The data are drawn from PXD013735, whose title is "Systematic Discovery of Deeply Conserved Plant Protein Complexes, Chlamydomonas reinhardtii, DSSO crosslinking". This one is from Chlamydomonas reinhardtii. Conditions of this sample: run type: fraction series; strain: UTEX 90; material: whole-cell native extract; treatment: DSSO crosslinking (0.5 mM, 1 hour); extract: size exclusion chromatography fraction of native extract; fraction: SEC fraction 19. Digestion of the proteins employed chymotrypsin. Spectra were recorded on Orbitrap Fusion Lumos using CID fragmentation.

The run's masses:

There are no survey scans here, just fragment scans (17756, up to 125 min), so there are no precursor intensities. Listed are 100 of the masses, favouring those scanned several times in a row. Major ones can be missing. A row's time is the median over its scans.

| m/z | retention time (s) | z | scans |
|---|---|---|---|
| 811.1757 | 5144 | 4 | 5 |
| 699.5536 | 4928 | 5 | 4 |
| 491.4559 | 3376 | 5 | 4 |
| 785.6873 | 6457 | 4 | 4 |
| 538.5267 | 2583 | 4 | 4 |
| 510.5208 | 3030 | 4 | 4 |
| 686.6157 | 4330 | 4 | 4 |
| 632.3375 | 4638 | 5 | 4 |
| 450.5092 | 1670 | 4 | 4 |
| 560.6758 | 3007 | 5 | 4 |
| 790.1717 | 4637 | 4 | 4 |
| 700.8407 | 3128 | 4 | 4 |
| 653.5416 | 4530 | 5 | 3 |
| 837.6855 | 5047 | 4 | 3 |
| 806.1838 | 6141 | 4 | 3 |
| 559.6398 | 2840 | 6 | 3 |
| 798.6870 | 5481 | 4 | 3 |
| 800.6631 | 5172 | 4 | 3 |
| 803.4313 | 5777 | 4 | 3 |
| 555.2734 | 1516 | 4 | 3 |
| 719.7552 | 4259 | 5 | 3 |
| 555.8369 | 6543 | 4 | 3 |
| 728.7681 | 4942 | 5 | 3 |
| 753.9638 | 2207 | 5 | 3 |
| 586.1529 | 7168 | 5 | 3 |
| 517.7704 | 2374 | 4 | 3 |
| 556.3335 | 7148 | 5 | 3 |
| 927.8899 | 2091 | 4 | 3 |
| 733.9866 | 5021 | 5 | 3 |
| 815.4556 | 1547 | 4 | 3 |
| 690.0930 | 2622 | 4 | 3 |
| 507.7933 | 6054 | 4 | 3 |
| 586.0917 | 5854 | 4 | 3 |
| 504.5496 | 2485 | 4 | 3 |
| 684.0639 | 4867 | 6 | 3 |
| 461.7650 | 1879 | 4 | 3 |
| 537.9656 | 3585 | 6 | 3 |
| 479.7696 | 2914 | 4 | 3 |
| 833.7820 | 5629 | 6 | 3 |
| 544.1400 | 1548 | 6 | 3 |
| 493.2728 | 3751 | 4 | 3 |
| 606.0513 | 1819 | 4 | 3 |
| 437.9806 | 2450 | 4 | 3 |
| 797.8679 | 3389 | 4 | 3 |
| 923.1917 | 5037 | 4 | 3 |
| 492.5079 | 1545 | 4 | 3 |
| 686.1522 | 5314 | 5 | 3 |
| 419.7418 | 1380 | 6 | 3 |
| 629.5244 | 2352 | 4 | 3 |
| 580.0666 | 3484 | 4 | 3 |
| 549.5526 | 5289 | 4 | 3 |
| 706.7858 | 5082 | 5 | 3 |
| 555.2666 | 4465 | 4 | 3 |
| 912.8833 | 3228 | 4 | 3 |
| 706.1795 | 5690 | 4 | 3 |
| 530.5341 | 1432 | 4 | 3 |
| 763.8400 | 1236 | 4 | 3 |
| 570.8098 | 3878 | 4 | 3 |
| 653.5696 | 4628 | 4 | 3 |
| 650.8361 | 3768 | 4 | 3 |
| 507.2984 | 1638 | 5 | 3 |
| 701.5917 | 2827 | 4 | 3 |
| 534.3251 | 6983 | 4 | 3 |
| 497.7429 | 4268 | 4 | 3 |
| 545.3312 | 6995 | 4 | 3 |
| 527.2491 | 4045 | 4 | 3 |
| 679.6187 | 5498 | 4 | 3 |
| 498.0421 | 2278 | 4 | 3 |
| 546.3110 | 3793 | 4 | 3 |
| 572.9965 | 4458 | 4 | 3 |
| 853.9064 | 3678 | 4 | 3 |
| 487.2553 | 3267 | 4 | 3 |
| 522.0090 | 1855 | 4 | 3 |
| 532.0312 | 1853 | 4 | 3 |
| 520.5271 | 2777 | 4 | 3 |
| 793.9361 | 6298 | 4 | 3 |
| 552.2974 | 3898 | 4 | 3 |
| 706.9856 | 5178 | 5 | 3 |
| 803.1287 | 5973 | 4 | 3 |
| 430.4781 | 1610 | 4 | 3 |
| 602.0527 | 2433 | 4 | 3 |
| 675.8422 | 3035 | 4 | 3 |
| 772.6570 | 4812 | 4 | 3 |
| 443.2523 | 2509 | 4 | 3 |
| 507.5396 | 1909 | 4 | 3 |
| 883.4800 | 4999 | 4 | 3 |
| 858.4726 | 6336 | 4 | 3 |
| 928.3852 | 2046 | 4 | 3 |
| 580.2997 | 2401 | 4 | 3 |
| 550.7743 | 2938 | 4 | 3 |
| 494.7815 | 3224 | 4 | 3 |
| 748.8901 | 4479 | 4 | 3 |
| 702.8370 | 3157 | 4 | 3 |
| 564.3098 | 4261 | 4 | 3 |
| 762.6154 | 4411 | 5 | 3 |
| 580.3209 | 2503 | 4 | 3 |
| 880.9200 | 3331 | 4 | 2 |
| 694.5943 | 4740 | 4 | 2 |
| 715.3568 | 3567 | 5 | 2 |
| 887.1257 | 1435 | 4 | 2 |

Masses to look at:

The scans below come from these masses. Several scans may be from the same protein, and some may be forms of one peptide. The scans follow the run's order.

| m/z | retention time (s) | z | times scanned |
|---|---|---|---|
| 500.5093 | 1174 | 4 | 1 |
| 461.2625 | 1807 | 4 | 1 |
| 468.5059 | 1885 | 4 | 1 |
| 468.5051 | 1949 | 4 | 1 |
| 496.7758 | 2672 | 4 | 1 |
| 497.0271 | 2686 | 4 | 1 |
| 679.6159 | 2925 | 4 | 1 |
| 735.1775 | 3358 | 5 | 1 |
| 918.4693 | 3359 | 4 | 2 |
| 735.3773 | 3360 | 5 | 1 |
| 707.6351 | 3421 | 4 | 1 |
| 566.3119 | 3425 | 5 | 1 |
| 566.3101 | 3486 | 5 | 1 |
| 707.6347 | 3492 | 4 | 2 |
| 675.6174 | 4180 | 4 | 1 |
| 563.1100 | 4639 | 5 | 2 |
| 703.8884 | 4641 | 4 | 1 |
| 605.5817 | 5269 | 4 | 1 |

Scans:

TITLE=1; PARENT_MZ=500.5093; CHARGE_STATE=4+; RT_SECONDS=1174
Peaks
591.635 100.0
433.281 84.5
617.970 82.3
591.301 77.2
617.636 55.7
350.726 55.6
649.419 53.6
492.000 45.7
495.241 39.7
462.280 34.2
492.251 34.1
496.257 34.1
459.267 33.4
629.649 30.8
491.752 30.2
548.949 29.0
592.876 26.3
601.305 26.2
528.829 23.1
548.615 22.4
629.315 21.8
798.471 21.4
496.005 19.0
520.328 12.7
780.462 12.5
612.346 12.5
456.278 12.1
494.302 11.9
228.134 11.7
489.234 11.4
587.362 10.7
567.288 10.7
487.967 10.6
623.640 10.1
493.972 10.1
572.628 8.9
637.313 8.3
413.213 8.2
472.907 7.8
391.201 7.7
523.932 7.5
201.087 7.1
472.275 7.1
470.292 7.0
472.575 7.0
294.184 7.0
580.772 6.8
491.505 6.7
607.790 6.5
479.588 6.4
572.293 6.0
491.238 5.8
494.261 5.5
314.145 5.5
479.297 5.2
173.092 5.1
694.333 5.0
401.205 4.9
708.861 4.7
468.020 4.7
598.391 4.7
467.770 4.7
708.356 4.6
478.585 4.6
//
Ranked matches:
1. LNGAARQSPVKYM[Oxidation]PGVSAH (prob. 0.98)
Peak labels:
b2	228.13
y3	314.15
b8-NH3++	391.20
y11+++	401.21
y4	413.21
y13+++	472.91
parent-H2O++++	496.01
parent-NH3++++	496.26
y15+++	548.62
y15+++ M+1	548.95
y6	567.29
y16+++	572.29
y16+++ M+1	572.63
y17+++	591.30
b17+++	591.64
y11++	601.31
y18+++	629.32
y18+++ M+1	629.65
b13-NH3++	708.36
b13-NH3++ M+1	708.86

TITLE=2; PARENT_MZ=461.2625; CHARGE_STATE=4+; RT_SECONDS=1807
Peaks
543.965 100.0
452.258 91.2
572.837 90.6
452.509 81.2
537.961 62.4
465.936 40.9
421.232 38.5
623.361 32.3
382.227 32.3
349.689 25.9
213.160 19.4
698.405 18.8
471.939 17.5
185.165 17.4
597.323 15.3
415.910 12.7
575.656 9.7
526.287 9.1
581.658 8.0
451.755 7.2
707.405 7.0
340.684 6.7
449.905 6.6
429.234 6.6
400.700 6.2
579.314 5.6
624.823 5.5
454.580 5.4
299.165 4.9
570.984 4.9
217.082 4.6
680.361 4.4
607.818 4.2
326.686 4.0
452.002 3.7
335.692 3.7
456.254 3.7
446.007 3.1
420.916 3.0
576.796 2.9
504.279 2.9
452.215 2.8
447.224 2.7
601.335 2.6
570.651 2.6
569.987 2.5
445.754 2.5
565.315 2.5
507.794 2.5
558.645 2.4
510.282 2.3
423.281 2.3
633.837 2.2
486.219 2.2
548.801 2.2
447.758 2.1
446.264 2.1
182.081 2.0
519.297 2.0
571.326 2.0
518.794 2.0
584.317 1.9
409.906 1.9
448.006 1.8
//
Ranked matches:
1. VLTDPATPSDVTRKTKL (prob. 0.99)
Peak labels:
a2	185.17
b2	213.16
internal-TD	217.08
y10+++	382.23
y11+++	415.91
y7++	423.28
b4	429.23
y13+++	471.94
y14+++	510.28
b5	526.29
y15+++	543.97
b16+++	570.98
y10++	572.84
b6-H2O	579.31
y16+++	581.66
b6	597.32
y11++	623.36
b7-H2O	680.36
y13-H2O++	698.41
y13++	707.41

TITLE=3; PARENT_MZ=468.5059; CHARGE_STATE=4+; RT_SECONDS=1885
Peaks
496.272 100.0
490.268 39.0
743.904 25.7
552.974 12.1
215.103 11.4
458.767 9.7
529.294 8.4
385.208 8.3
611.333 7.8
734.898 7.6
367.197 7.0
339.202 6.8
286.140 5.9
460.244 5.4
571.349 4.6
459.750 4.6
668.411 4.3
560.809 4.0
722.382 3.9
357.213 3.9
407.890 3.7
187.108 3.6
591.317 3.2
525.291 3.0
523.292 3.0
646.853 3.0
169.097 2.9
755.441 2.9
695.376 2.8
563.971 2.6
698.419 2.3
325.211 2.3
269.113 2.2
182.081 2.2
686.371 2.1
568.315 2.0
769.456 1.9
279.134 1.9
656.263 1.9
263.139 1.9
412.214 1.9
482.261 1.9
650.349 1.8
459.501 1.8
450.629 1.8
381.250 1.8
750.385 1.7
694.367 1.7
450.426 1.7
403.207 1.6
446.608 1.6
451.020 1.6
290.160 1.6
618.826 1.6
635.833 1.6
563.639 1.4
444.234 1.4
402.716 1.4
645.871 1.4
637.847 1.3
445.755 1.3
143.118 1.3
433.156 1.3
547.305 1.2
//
Ranked matches:
1. VDAVPPATAVDADRKAKF (prob. 0.99)
Peak labels:
internal-PA	169.10
a2	187.11
b2	215.10
b3	286.14
y5++	325.21
a4	357.21
b4-H2O	367.20
b4	385.21
y11+++	407.89
b5	482.26
y14+++	496.27
y9++	525.29
y15+++	529.29
y16+++	552.97
y10++	560.81
y17+++	591.32
y11++	611.33
y12-H2O++	637.85
y12++	646.85
b7	650.35
y13-H2O++	686.37
y13++	695.38
y14-H2O++	734.90
y14++	743.90

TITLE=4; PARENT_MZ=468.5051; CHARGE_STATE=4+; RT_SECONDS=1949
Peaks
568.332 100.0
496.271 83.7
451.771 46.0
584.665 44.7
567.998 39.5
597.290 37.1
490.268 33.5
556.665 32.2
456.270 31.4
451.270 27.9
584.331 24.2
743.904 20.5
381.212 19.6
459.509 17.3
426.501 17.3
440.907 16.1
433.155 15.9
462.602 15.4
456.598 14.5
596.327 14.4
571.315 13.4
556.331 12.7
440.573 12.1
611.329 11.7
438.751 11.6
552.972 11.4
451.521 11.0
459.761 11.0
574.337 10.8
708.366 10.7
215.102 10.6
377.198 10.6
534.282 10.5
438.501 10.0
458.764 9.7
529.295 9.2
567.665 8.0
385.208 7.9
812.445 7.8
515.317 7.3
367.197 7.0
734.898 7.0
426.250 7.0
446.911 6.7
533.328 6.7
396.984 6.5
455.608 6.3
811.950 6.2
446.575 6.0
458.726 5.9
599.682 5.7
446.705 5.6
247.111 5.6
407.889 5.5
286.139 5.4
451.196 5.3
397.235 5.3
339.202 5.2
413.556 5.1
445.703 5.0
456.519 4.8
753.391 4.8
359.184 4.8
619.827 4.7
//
Same precursor as scan 3. The peaks in common include that scan's b3, b4, y11++, y11+++, y14++, y14+++, y15+++ and y16+++.
Ranked matches:
1. VDAVPPATAVDADRKAKF (prob. 0.60)
Peak labels:
b2	215.10
b3	286.14
b4-H2O	367.20
b4	385.21
y11+++	407.89
y14+++	496.27
y15+++	529.30
y16+++	552.97
y11++	611.33
y14-H2O++	734.90
y14++	743.90

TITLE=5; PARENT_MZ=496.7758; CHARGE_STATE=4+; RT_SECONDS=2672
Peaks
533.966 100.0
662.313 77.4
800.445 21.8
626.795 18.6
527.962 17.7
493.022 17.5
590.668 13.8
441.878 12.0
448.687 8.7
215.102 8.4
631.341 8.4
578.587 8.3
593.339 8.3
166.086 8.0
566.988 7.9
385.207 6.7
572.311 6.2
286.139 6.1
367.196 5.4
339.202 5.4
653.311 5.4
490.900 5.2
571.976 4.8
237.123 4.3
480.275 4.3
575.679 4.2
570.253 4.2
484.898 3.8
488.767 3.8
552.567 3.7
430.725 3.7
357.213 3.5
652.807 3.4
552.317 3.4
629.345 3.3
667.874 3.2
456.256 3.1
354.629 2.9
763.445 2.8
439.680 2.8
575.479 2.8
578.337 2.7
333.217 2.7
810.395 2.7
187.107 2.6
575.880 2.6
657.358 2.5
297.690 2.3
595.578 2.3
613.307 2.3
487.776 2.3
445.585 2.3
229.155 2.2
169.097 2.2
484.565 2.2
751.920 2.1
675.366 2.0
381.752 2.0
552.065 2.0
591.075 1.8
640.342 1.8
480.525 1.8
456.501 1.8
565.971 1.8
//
Relative to scan 3, the neutral mass is about 113.08 Da heavier. Recurring here: that scan's b2, b3 and b4. Shifted by that mass, divided by the ion's charge: scan 3's y5++ to 381.75 (y6++ here), y11++ to 667.87 (y12++ here), y11+++ to 445.59 (y12+++ here), y13++ to 751.92 (y14++ here), y14++ to 800.45 (y15++ here).
Ranked matches:
1. VDAVPPATAVDADRKAKFL (prob. 0.90)
Peak labels:
a2	187.11
b2	215.10
b3	286.14
a4	357.21
b4-H2O	367.20
y6++	381.75
b4	385.21
y12+++	445.59
y15+++	533.97
y16+++	566.99
y17+++	590.67
y12++	667.87
y14++	751.92
y15++	800.45

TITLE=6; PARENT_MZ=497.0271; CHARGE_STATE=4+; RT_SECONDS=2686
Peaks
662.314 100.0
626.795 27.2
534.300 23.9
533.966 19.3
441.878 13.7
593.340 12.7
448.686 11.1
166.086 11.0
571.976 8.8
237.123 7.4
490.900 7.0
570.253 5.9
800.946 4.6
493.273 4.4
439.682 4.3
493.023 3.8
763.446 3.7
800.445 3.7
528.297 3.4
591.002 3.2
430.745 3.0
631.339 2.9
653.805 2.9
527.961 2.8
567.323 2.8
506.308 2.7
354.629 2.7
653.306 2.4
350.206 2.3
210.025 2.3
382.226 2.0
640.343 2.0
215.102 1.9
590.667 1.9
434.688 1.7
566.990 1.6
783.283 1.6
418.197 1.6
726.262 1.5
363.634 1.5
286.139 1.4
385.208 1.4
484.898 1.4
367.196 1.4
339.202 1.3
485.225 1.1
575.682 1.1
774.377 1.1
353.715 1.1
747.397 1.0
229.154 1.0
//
Ranked matches:
1. VDAVPPATAVDADRKAKFL picked at isotope +1 (prob. 0.60)
Peak labels:
b2	215.10
b3	286.14
b4-H2O	367.20
b4	385.21
y15+++	533.97
y15+++ M+1	534.30
y16+++	566.99
y16+++ M+1	567.32
y17+++	590.67
y17+++ M+1	591.00
y15++	800.45
y15++ M+1	800.95

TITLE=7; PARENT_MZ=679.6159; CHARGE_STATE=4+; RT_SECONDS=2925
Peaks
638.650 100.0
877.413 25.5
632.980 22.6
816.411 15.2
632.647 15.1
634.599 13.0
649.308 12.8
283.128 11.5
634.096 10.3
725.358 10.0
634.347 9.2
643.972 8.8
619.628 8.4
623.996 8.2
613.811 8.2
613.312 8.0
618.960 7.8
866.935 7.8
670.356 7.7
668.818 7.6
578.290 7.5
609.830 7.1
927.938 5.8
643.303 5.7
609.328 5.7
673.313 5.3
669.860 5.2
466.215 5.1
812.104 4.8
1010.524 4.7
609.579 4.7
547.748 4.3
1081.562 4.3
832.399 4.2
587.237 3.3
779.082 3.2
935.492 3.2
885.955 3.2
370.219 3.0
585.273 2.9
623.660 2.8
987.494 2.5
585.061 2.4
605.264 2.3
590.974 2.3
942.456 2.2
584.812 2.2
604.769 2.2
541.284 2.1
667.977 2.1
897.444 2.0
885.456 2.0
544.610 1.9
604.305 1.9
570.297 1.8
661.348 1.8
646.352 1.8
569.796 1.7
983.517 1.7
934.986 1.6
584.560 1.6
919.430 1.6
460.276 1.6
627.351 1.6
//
Ranked matches: no confident match

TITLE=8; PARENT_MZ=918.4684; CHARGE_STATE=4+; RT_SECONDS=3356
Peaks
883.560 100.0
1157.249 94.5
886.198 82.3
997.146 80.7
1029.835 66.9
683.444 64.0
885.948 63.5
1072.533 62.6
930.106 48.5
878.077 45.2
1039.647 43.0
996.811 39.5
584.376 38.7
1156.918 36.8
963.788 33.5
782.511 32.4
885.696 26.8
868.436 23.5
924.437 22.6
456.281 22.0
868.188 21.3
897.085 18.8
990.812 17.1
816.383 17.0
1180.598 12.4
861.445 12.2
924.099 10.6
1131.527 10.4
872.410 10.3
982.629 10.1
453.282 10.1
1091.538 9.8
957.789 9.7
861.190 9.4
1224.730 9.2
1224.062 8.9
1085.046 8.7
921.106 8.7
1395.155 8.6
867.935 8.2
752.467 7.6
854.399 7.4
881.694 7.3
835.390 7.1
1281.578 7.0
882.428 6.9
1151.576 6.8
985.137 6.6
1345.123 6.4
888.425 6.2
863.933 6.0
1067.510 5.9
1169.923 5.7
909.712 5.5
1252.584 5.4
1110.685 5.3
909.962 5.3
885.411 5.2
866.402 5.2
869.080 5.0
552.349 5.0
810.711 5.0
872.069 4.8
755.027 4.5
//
Ranked matches:
1. DDSDGSDGRDVSRKAALTTSVQGQGGAGVTVVKGPVAL (prob. 0.90)
Peak labels:
y5	456.28
y6	584.38
y7	683.44
y8	782.51
b24+++	816.38
b25+++	835.39
b26+++	854.40
b27+++	878.08
y9	883.56
b28+++	897.09
b29+++	930.11
b30+++	963.79
y10	982.63
b31+++	996.81
b31+++ M+1	997.15
b32+++	1029.84
y11	1039.65
b21++	1067.51
b33+++	1072.53
b34+++	1091.54
y12	1110.69
b22++	1131.53
b36+++	1156.92
b36+++ M+1	1157.25
b37+++	1180.60
b24++	1224.06
y14	1224.73
b25++	1252.58
b28++	1345.12

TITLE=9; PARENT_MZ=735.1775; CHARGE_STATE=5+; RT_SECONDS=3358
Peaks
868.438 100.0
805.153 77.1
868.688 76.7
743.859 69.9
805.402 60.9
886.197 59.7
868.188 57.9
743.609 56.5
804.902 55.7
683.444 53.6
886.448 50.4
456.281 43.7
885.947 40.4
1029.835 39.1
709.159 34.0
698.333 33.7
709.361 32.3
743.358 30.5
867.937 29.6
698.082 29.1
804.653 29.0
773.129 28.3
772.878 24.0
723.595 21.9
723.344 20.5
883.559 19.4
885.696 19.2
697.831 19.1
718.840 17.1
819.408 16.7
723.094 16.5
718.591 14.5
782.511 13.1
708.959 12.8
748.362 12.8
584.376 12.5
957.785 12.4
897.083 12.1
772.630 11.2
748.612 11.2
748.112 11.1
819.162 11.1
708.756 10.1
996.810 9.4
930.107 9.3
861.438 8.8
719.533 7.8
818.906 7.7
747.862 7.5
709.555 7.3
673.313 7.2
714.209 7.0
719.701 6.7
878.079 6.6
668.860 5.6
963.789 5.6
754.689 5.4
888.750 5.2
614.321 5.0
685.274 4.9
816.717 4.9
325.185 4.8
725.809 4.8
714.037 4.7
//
Ranked matches:
1. DDSDGSDGRDVSRKAALTTSVQGQGGAGVTVVKGPVAL picked at isotope +1 (prob. 0.60)
Peak labels:
y5	456.28
y6	584.38
y7	683.44
b22+++	754.69
y8	782.51
b27+++	878.08
y9	883.56
b28+++	897.08
b29+++	930.11
b30+++	963.79
b31+++	996.81
b32+++	1029.84

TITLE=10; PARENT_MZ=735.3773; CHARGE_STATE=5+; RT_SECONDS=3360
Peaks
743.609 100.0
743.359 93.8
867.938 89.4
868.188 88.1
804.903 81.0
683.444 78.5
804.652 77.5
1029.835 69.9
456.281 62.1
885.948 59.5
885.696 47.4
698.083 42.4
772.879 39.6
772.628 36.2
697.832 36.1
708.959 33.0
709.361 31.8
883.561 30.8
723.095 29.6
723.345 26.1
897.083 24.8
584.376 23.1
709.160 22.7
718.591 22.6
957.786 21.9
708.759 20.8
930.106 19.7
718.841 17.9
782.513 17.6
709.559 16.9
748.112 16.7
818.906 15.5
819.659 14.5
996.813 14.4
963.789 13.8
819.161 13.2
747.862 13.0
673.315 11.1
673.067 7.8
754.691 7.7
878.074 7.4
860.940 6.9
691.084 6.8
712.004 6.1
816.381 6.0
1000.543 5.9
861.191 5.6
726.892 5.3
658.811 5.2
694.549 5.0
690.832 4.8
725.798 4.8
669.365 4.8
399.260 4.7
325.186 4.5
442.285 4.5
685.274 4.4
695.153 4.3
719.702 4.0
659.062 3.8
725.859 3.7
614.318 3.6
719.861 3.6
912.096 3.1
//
Ranked matches:
1. DDSDGSDGRDVSRKAALTTSVQGQGGAGVTVVKGPVAL picked at isotope +2 (prob. 0.85)
Peak labels:
internal-GPVA	325.19
y4	399.26
y9++	442.29
y5	456.28
y6	584.38
y7	683.44
b21+++	712.00
b22+++	754.69
y8	782.51
b24+++	816.38
b27+++	878.07
y9	883.56
b28+++	897.08
b29+++	930.11
b30+++	963.79
b31+++	996.81
b32+++	1029.84

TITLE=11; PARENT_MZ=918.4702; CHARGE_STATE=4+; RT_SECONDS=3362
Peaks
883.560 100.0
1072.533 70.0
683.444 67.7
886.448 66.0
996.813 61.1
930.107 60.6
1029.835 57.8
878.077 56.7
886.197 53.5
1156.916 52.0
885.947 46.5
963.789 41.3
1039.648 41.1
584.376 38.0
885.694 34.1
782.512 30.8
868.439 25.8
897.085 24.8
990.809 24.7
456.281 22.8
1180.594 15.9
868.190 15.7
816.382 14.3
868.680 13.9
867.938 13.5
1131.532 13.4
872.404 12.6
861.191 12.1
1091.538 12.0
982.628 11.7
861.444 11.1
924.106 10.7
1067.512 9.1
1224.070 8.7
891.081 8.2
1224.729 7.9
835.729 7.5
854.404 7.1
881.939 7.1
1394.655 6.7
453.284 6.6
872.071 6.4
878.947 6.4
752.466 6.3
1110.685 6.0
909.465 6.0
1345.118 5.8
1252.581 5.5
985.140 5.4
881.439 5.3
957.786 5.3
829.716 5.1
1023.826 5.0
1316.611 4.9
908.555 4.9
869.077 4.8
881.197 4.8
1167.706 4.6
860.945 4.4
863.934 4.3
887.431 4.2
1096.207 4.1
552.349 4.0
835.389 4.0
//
The same precursor as scan 8 and at about the same time. Shared peaks include that scan's y6, y7, y8, y9, y10, y11, y12 and y14.
Ranked matches:
1. DDSDGSDGRDVSRKAALTTSVQGQGGAGVTVVKGPVAL (prob. 0.90)
Peak labels:
y5	456.28
y6	584.38
y7	683.44
y8	782.51
b24+++	816.38
b25+++	835.39
b25+++ M+1	835.73
b26+++	854.40
b27+++	878.08
y9	883.56
b28+++	897.09
b29+++	930.11
b30+++	963.79
y10	982.63
b31+++	996.81
b32+++	1029.84
y11	1039.65
b33+++	1072.53
b34+++	1091.54
y12	1110.69
b22++	1131.53
b36+++	1156.92
y13	1167.71
b37+++	1180.59
b24++	1224.07
y14	1224.73
b25++	1252.58
b27++	1316.61
b28++	1345.12
b29++	1394.66

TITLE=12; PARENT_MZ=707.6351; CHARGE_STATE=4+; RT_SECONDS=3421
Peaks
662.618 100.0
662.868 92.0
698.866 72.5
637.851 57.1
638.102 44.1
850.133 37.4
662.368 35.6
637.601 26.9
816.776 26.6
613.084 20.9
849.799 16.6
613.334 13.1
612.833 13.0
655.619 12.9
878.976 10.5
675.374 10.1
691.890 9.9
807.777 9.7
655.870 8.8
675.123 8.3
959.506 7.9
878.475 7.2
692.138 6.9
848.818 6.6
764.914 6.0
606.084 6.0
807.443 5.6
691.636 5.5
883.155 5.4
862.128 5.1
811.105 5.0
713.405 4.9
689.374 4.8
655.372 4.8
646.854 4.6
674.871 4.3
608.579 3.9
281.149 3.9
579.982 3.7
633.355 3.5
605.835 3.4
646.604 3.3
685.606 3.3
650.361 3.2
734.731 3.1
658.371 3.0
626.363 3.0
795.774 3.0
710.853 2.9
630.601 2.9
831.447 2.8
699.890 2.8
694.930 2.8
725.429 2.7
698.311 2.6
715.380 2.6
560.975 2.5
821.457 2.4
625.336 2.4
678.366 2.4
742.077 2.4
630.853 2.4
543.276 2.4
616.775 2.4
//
Ranked matches:
1. LAGVREVKDM[Oxidation]AIVAQTGLGAARSHVVY (prob. 0.90)
Peak labels:
y2	281.15
b6	626.36
b12++	650.36
parent-CH4SO++++	691.64
parent-CH4SO++++ M+1	691.89
parent-CH4SO++++ M+2	692.14
b13++	699.89
y14++	715.38
b7	725.43
y21+++	734.73
b22+++	742.08
y15++	764.91
b24+++	816.78
y16++	821.46
y7	831.45
b25+++	849.80
b25+++ M+1	850.13
b17++	878.48
b17++ M+1	878.98
y9	959.51

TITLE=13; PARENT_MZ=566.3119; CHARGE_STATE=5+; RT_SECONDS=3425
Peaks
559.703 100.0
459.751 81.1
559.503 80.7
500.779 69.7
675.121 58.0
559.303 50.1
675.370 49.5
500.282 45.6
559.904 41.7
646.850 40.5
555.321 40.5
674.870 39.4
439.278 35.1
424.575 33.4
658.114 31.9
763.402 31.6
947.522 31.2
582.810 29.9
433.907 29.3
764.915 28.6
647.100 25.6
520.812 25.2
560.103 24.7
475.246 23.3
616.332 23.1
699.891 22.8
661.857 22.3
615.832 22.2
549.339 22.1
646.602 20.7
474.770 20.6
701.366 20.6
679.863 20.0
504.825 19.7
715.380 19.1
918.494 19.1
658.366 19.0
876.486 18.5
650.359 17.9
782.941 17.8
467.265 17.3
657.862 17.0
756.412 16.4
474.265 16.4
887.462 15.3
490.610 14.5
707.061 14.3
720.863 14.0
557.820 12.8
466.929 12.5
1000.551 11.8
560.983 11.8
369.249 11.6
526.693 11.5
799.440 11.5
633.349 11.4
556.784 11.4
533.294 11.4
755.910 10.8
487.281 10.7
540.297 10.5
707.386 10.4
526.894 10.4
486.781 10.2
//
The same neutral mass as scan 12, in a different charge state and at about the same time. Recurring here: that scan's b12++, b13++, y14++ and y15++.
Ranked matches:
1. LAGVREVKDM[Oxidation]AIVAQTGLGAARSHVVY (prob. 0.60)
Peak labels:
b12+++	433.91
b13+++	466.93
b13+++ M+1	467.27
b14+++	490.61
b15+++	533.29
y12++	615.83
y12++ M+1	616.33
b12++	650.36
y13++	679.86
b13++	699.89
y14++	715.38
y15-H2O++	755.91
y15-H2O++ M+1	756.41
y15++	764.92
b15++	799.44

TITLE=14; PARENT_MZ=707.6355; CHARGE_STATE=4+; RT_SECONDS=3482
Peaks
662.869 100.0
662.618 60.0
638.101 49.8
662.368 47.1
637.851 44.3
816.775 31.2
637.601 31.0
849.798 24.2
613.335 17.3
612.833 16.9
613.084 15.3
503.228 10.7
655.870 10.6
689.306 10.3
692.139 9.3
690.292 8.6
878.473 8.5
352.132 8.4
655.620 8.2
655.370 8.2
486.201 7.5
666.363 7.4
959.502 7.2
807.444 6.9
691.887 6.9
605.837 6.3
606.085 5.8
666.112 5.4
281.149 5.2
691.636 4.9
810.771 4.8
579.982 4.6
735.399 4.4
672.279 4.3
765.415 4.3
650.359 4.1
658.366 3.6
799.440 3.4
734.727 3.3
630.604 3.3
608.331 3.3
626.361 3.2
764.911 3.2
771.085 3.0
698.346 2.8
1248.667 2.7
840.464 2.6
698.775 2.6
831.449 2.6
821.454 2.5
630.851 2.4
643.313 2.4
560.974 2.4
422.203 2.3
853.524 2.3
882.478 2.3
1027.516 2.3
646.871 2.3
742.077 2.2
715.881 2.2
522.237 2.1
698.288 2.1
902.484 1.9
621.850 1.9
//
The same precursor as scan 12. Shared peaks include scan 12's b24+++, b25+++, y2, y7, y9, y15++, y16++ and y21+++.
Ranked matches:
1. LAGVREVKDM[Oxidation]AIVAQTGLGAARSHVVY (prob. 0.99)
Peak labels:
y2	281.15
b6	626.36
b12++	650.36
b20+++	666.36
parent-CH4SO++++	691.64
parent-CH4SO++++ M+1	691.89
parent-CH4SO++++ M+2	692.14
y21+++	734.73
b22+++	742.08
y15++	764.91
y15++ M+1	765.42
b23+++	771.09
b15++	799.44
b24+++	816.78
y16++	821.45
y7	831.45
b25+++	849.80
b8	853.52
b17++	878.47
y8	902.48
y9	959.50

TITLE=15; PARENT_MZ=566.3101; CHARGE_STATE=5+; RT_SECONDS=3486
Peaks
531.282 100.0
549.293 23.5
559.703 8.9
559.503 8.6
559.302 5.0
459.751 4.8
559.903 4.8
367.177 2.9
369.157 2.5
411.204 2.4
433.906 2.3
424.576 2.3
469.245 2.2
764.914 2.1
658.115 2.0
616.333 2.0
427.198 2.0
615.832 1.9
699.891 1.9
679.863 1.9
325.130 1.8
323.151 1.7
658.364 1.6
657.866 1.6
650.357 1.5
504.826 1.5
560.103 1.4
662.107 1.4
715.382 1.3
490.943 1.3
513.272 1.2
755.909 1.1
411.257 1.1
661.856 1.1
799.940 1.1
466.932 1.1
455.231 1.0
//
Same neutral mass as scan 12, in a different charge state. The peaks in common include that scan's b12++, b13++, y14++ and y15++.
Ranked matches:
1. LAGVREVKDM[Oxidation]AIVAQTGLGAARSHVVY (prob. 0.60)
Peak labels:
b12+++	433.91
b13+++	466.93
b10-H2O++	549.29
y12++	615.83
y12++ M+1	616.33
b12++	650.36
y13++	679.86
b13++	699.89
y14++	715.38
y15-H2O++	755.91
y15++	764.91

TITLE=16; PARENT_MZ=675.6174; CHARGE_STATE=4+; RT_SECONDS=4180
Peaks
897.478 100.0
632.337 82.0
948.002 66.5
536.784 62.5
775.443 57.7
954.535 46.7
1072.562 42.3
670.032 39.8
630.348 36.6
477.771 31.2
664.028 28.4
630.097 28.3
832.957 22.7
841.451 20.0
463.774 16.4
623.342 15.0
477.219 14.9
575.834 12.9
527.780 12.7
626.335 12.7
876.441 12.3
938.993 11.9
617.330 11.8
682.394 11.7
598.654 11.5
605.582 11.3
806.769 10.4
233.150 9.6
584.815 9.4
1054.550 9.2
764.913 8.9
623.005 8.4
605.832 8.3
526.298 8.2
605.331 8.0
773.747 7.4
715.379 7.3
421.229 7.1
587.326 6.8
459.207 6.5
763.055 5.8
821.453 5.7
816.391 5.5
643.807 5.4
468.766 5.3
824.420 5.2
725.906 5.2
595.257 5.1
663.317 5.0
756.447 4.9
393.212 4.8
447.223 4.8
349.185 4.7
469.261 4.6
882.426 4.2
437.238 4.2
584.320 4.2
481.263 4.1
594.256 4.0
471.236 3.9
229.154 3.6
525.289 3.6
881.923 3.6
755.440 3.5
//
Ranked matches:
1. AGVREVKDMAIVAQTGLGAARSHVVY picked at isotope +1 (prob. 0.35)
Peak labels:
b19+++	623.34
y14++	715.38
y15++	764.91
b23+++	773.75
b24+++	806.77
y16++	821.45

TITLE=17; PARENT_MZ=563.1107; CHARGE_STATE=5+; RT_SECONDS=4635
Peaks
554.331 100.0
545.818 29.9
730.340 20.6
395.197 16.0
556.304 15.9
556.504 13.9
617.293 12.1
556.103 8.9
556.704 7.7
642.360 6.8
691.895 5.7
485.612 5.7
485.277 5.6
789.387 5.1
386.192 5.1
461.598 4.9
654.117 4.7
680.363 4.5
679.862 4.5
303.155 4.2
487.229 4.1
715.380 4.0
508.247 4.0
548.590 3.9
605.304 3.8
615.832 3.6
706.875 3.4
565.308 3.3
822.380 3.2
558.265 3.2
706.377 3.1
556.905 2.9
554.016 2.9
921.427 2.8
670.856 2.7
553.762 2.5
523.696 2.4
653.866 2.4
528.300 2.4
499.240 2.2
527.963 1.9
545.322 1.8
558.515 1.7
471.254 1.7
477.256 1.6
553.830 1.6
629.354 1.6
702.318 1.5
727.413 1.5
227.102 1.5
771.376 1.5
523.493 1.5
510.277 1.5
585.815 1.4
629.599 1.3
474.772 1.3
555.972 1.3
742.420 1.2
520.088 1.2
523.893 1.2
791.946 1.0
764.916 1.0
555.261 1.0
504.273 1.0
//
Against scan 12, the neutral mass is about 15.99 Da lighter. Recurring here: that scan's y14++ and y15++. Shifted by that mass, divided by the ion's charge: that scan's b12++ to 642.36, b13++ to 691.90.
Ranked matches:
1. LAGVREVKDMAIVAQTGLGAARSHVVY (prob. 0.60)
Peak labels:
b13+++	461.60
y9-H2O++	471.25
y14+++	477.26
b14+++	485.28
b14+++ M+1	485.61
y15+++	510.28
b15+++	527.96
b15+++ M+1	528.30
y11-H2O++	556.30
y11++	565.31
b11++	585.82
y12++	615.83
b12++	642.36
y13-H2O++	670.86
y13++	679.86
y13++ M+1	680.36
b13++	691.90
y14-H2O++	706.38
y14-H2O++ M+1	706.88
y14++	715.38
b14++	727.41
y15++	764.92

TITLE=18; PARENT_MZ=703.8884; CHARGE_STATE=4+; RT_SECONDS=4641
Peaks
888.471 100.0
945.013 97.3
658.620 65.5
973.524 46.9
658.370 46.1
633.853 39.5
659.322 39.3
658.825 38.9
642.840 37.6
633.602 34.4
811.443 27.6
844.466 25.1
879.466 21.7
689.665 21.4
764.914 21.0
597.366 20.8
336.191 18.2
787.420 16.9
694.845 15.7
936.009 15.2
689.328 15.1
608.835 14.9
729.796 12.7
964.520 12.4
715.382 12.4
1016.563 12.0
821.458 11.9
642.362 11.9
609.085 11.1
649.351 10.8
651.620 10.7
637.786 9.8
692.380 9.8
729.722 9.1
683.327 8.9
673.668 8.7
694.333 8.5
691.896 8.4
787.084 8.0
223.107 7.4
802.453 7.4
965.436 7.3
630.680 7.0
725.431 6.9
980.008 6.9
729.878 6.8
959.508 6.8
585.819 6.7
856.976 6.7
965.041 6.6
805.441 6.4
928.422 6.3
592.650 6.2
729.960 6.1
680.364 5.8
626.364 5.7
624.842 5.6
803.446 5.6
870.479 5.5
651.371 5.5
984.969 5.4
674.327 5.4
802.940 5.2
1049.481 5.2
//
Ranked matches:
1. LAGVREVKDMAIVAQTGLGAARSHVVY picked at isotope +1 (prob. 0.90)
Peak labels:
b11++	585.82
b6	626.36
b12-NH3++	633.85
b12++	642.36
b13++	691.90
y14++	715.38
b7	725.43
y15++	764.91
b24+++	811.44
y16++	821.46
b25+++	844.47
y17++	856.98
b17++	870.48
y9	959.51
y19++	980.01

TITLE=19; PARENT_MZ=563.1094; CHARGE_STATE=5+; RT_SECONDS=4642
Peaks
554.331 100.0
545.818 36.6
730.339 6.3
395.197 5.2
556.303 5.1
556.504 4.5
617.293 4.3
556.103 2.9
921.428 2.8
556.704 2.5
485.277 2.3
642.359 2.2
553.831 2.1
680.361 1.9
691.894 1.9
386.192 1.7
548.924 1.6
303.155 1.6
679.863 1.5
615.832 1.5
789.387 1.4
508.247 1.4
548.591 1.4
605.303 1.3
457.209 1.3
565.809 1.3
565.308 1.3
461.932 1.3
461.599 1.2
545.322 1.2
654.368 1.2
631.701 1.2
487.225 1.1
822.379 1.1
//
Ranked matches:
1. LAGVREVKDMAIVAQTGLGAARSHVVY (prob. 0.60)
Peak labels:
b13+++	461.60
b13+++ M+1	461.93
b14+++	485.28
y11-H2O++	556.30
y11++	565.31
y11++ M+1	565.81
y12++	615.83
b12++	642.36
y13++	679.86
y13++ M+1	680.36
b13++	691.89

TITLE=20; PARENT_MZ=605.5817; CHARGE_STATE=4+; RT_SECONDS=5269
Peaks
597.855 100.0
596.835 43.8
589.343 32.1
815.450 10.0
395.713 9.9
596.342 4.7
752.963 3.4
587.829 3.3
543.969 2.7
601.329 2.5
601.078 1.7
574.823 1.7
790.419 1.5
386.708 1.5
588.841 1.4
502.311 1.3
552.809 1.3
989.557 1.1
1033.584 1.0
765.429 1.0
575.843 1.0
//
Ranked matches:
1. TTDRSRPVILEFLTPGGGTVRF (prob. 0.45)
Peak labels:
y8-H2O++	386.71
y8++	395.71
b14+++	543.97
parent-H2O++++	601.08
parent-NH3++++	601.33
y8	790.42
b14++	815.45

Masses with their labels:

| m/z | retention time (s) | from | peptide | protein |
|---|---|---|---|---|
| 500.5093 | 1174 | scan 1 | LNGAARQSPVKYM[Oxidation]PGVSAH | VWFA domain-containing protein (A0A2K3DCR6) |
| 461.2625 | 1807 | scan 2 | VLTDPATPSDVTRKTKL | VWFA domain-containing protein (A0A2K3DCR6) |
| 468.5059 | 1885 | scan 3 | VDAVPPATAVDADRKAKF | VWFA domain-containing protein (A0A2K3DCR6) |
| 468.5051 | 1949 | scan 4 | VDAVPPATAVDADRKAKF (uncertain) | VWFA domain-containing protein (A0A2K3DCR6), if the peptide is right |
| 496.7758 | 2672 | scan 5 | VDAVPPATAVDADRKAKFL | VWFA domain-containing protein (A0A2K3DCR6) |
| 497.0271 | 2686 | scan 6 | VDAVPPATAVDADRKAKFL picked at isotope +1 (uncertain) | VWFA domain-containing protein (A0A2K3DCR6), if the peptide is right |
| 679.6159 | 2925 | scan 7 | unlabelled | - |
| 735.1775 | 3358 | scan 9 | DDSDGSDGRDVSRKAALTTSVQGQGGAGVTVVKGPVAL picked at isotope +1 (uncertain) | VWFA domain-containing protein (A0A2K3DCR6), if the peptide is right |
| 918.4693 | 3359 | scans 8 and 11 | DDSDGSDGRDVSRKAALTTSVQGQGGAGVTVVKGPVAL | VWFA domain-containing protein (A0A2K3DCR6) |
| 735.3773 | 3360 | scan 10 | DDSDGSDGRDVSRKAALTTSVQGQGGAGVTVVKGPVAL picked at isotope +2 | VWFA domain-containing protein (A0A2K3DCR6) |
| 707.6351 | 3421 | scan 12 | LAGVREVKDM[Oxidation]AIVAQTGLGAARSHVVY | VWFA domain-containing protein (A0A2K3DCR6) |
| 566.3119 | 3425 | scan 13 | LAGVREVKDM[Oxidation]AIVAQTGLGAARSHVVY (uncertain) | VWFA domain-containing protein (A0A2K3DCR6), if the peptide is right |
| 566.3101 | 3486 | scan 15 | LAGVREVKDM[Oxidation]AIVAQTGLGAARSHVVY (uncertain) | VWFA domain-containing protein (A0A2K3DCR6), if the peptide is right |
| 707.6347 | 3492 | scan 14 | LAGVREVKDM[Oxidation]AIVAQTGLGAARSHVVY | VWFA domain-containing protein (A0A2K3DCR6) |
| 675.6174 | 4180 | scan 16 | AGVREVKDMAIVAQTGLGAARSHVVY picked at isotope +1 (only a guess) | VWFA domain-containing protein (A0A2K3DCR6), if the peptide is right |
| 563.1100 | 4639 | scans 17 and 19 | LAGVREVKDMAIVAQTGLGAARSHVVY (uncertain) | VWFA domain-containing protein (A0A2K3DCR6), if the peptide is right |
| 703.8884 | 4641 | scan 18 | LAGVREVKDMAIVAQTGLGAARSHVVY picked at isotope +1 | VWFA domain-containing protein (A0A2K3DCR6) |
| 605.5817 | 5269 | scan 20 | TTDRSRPVILEFLTPGGGTVRF (only a guess) | VWFA domain-containing protein (A0A2K3DCR6), if the peptide is right |

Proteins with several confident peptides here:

- Scans 1, 2, 3, 5, 8, 10, 11, 12, 14 and 18: 6 peptides of VWFA domain-containing protein (CHLRE_09g401900v5, A0A2K3DCR6). These scans cover residues 41-78, 272-288, 793-837 and 1089-1107 of its 1276 residues. Scans 4, 6, 9, 13, 15, 16, 17, 19 and 20 may belong here too.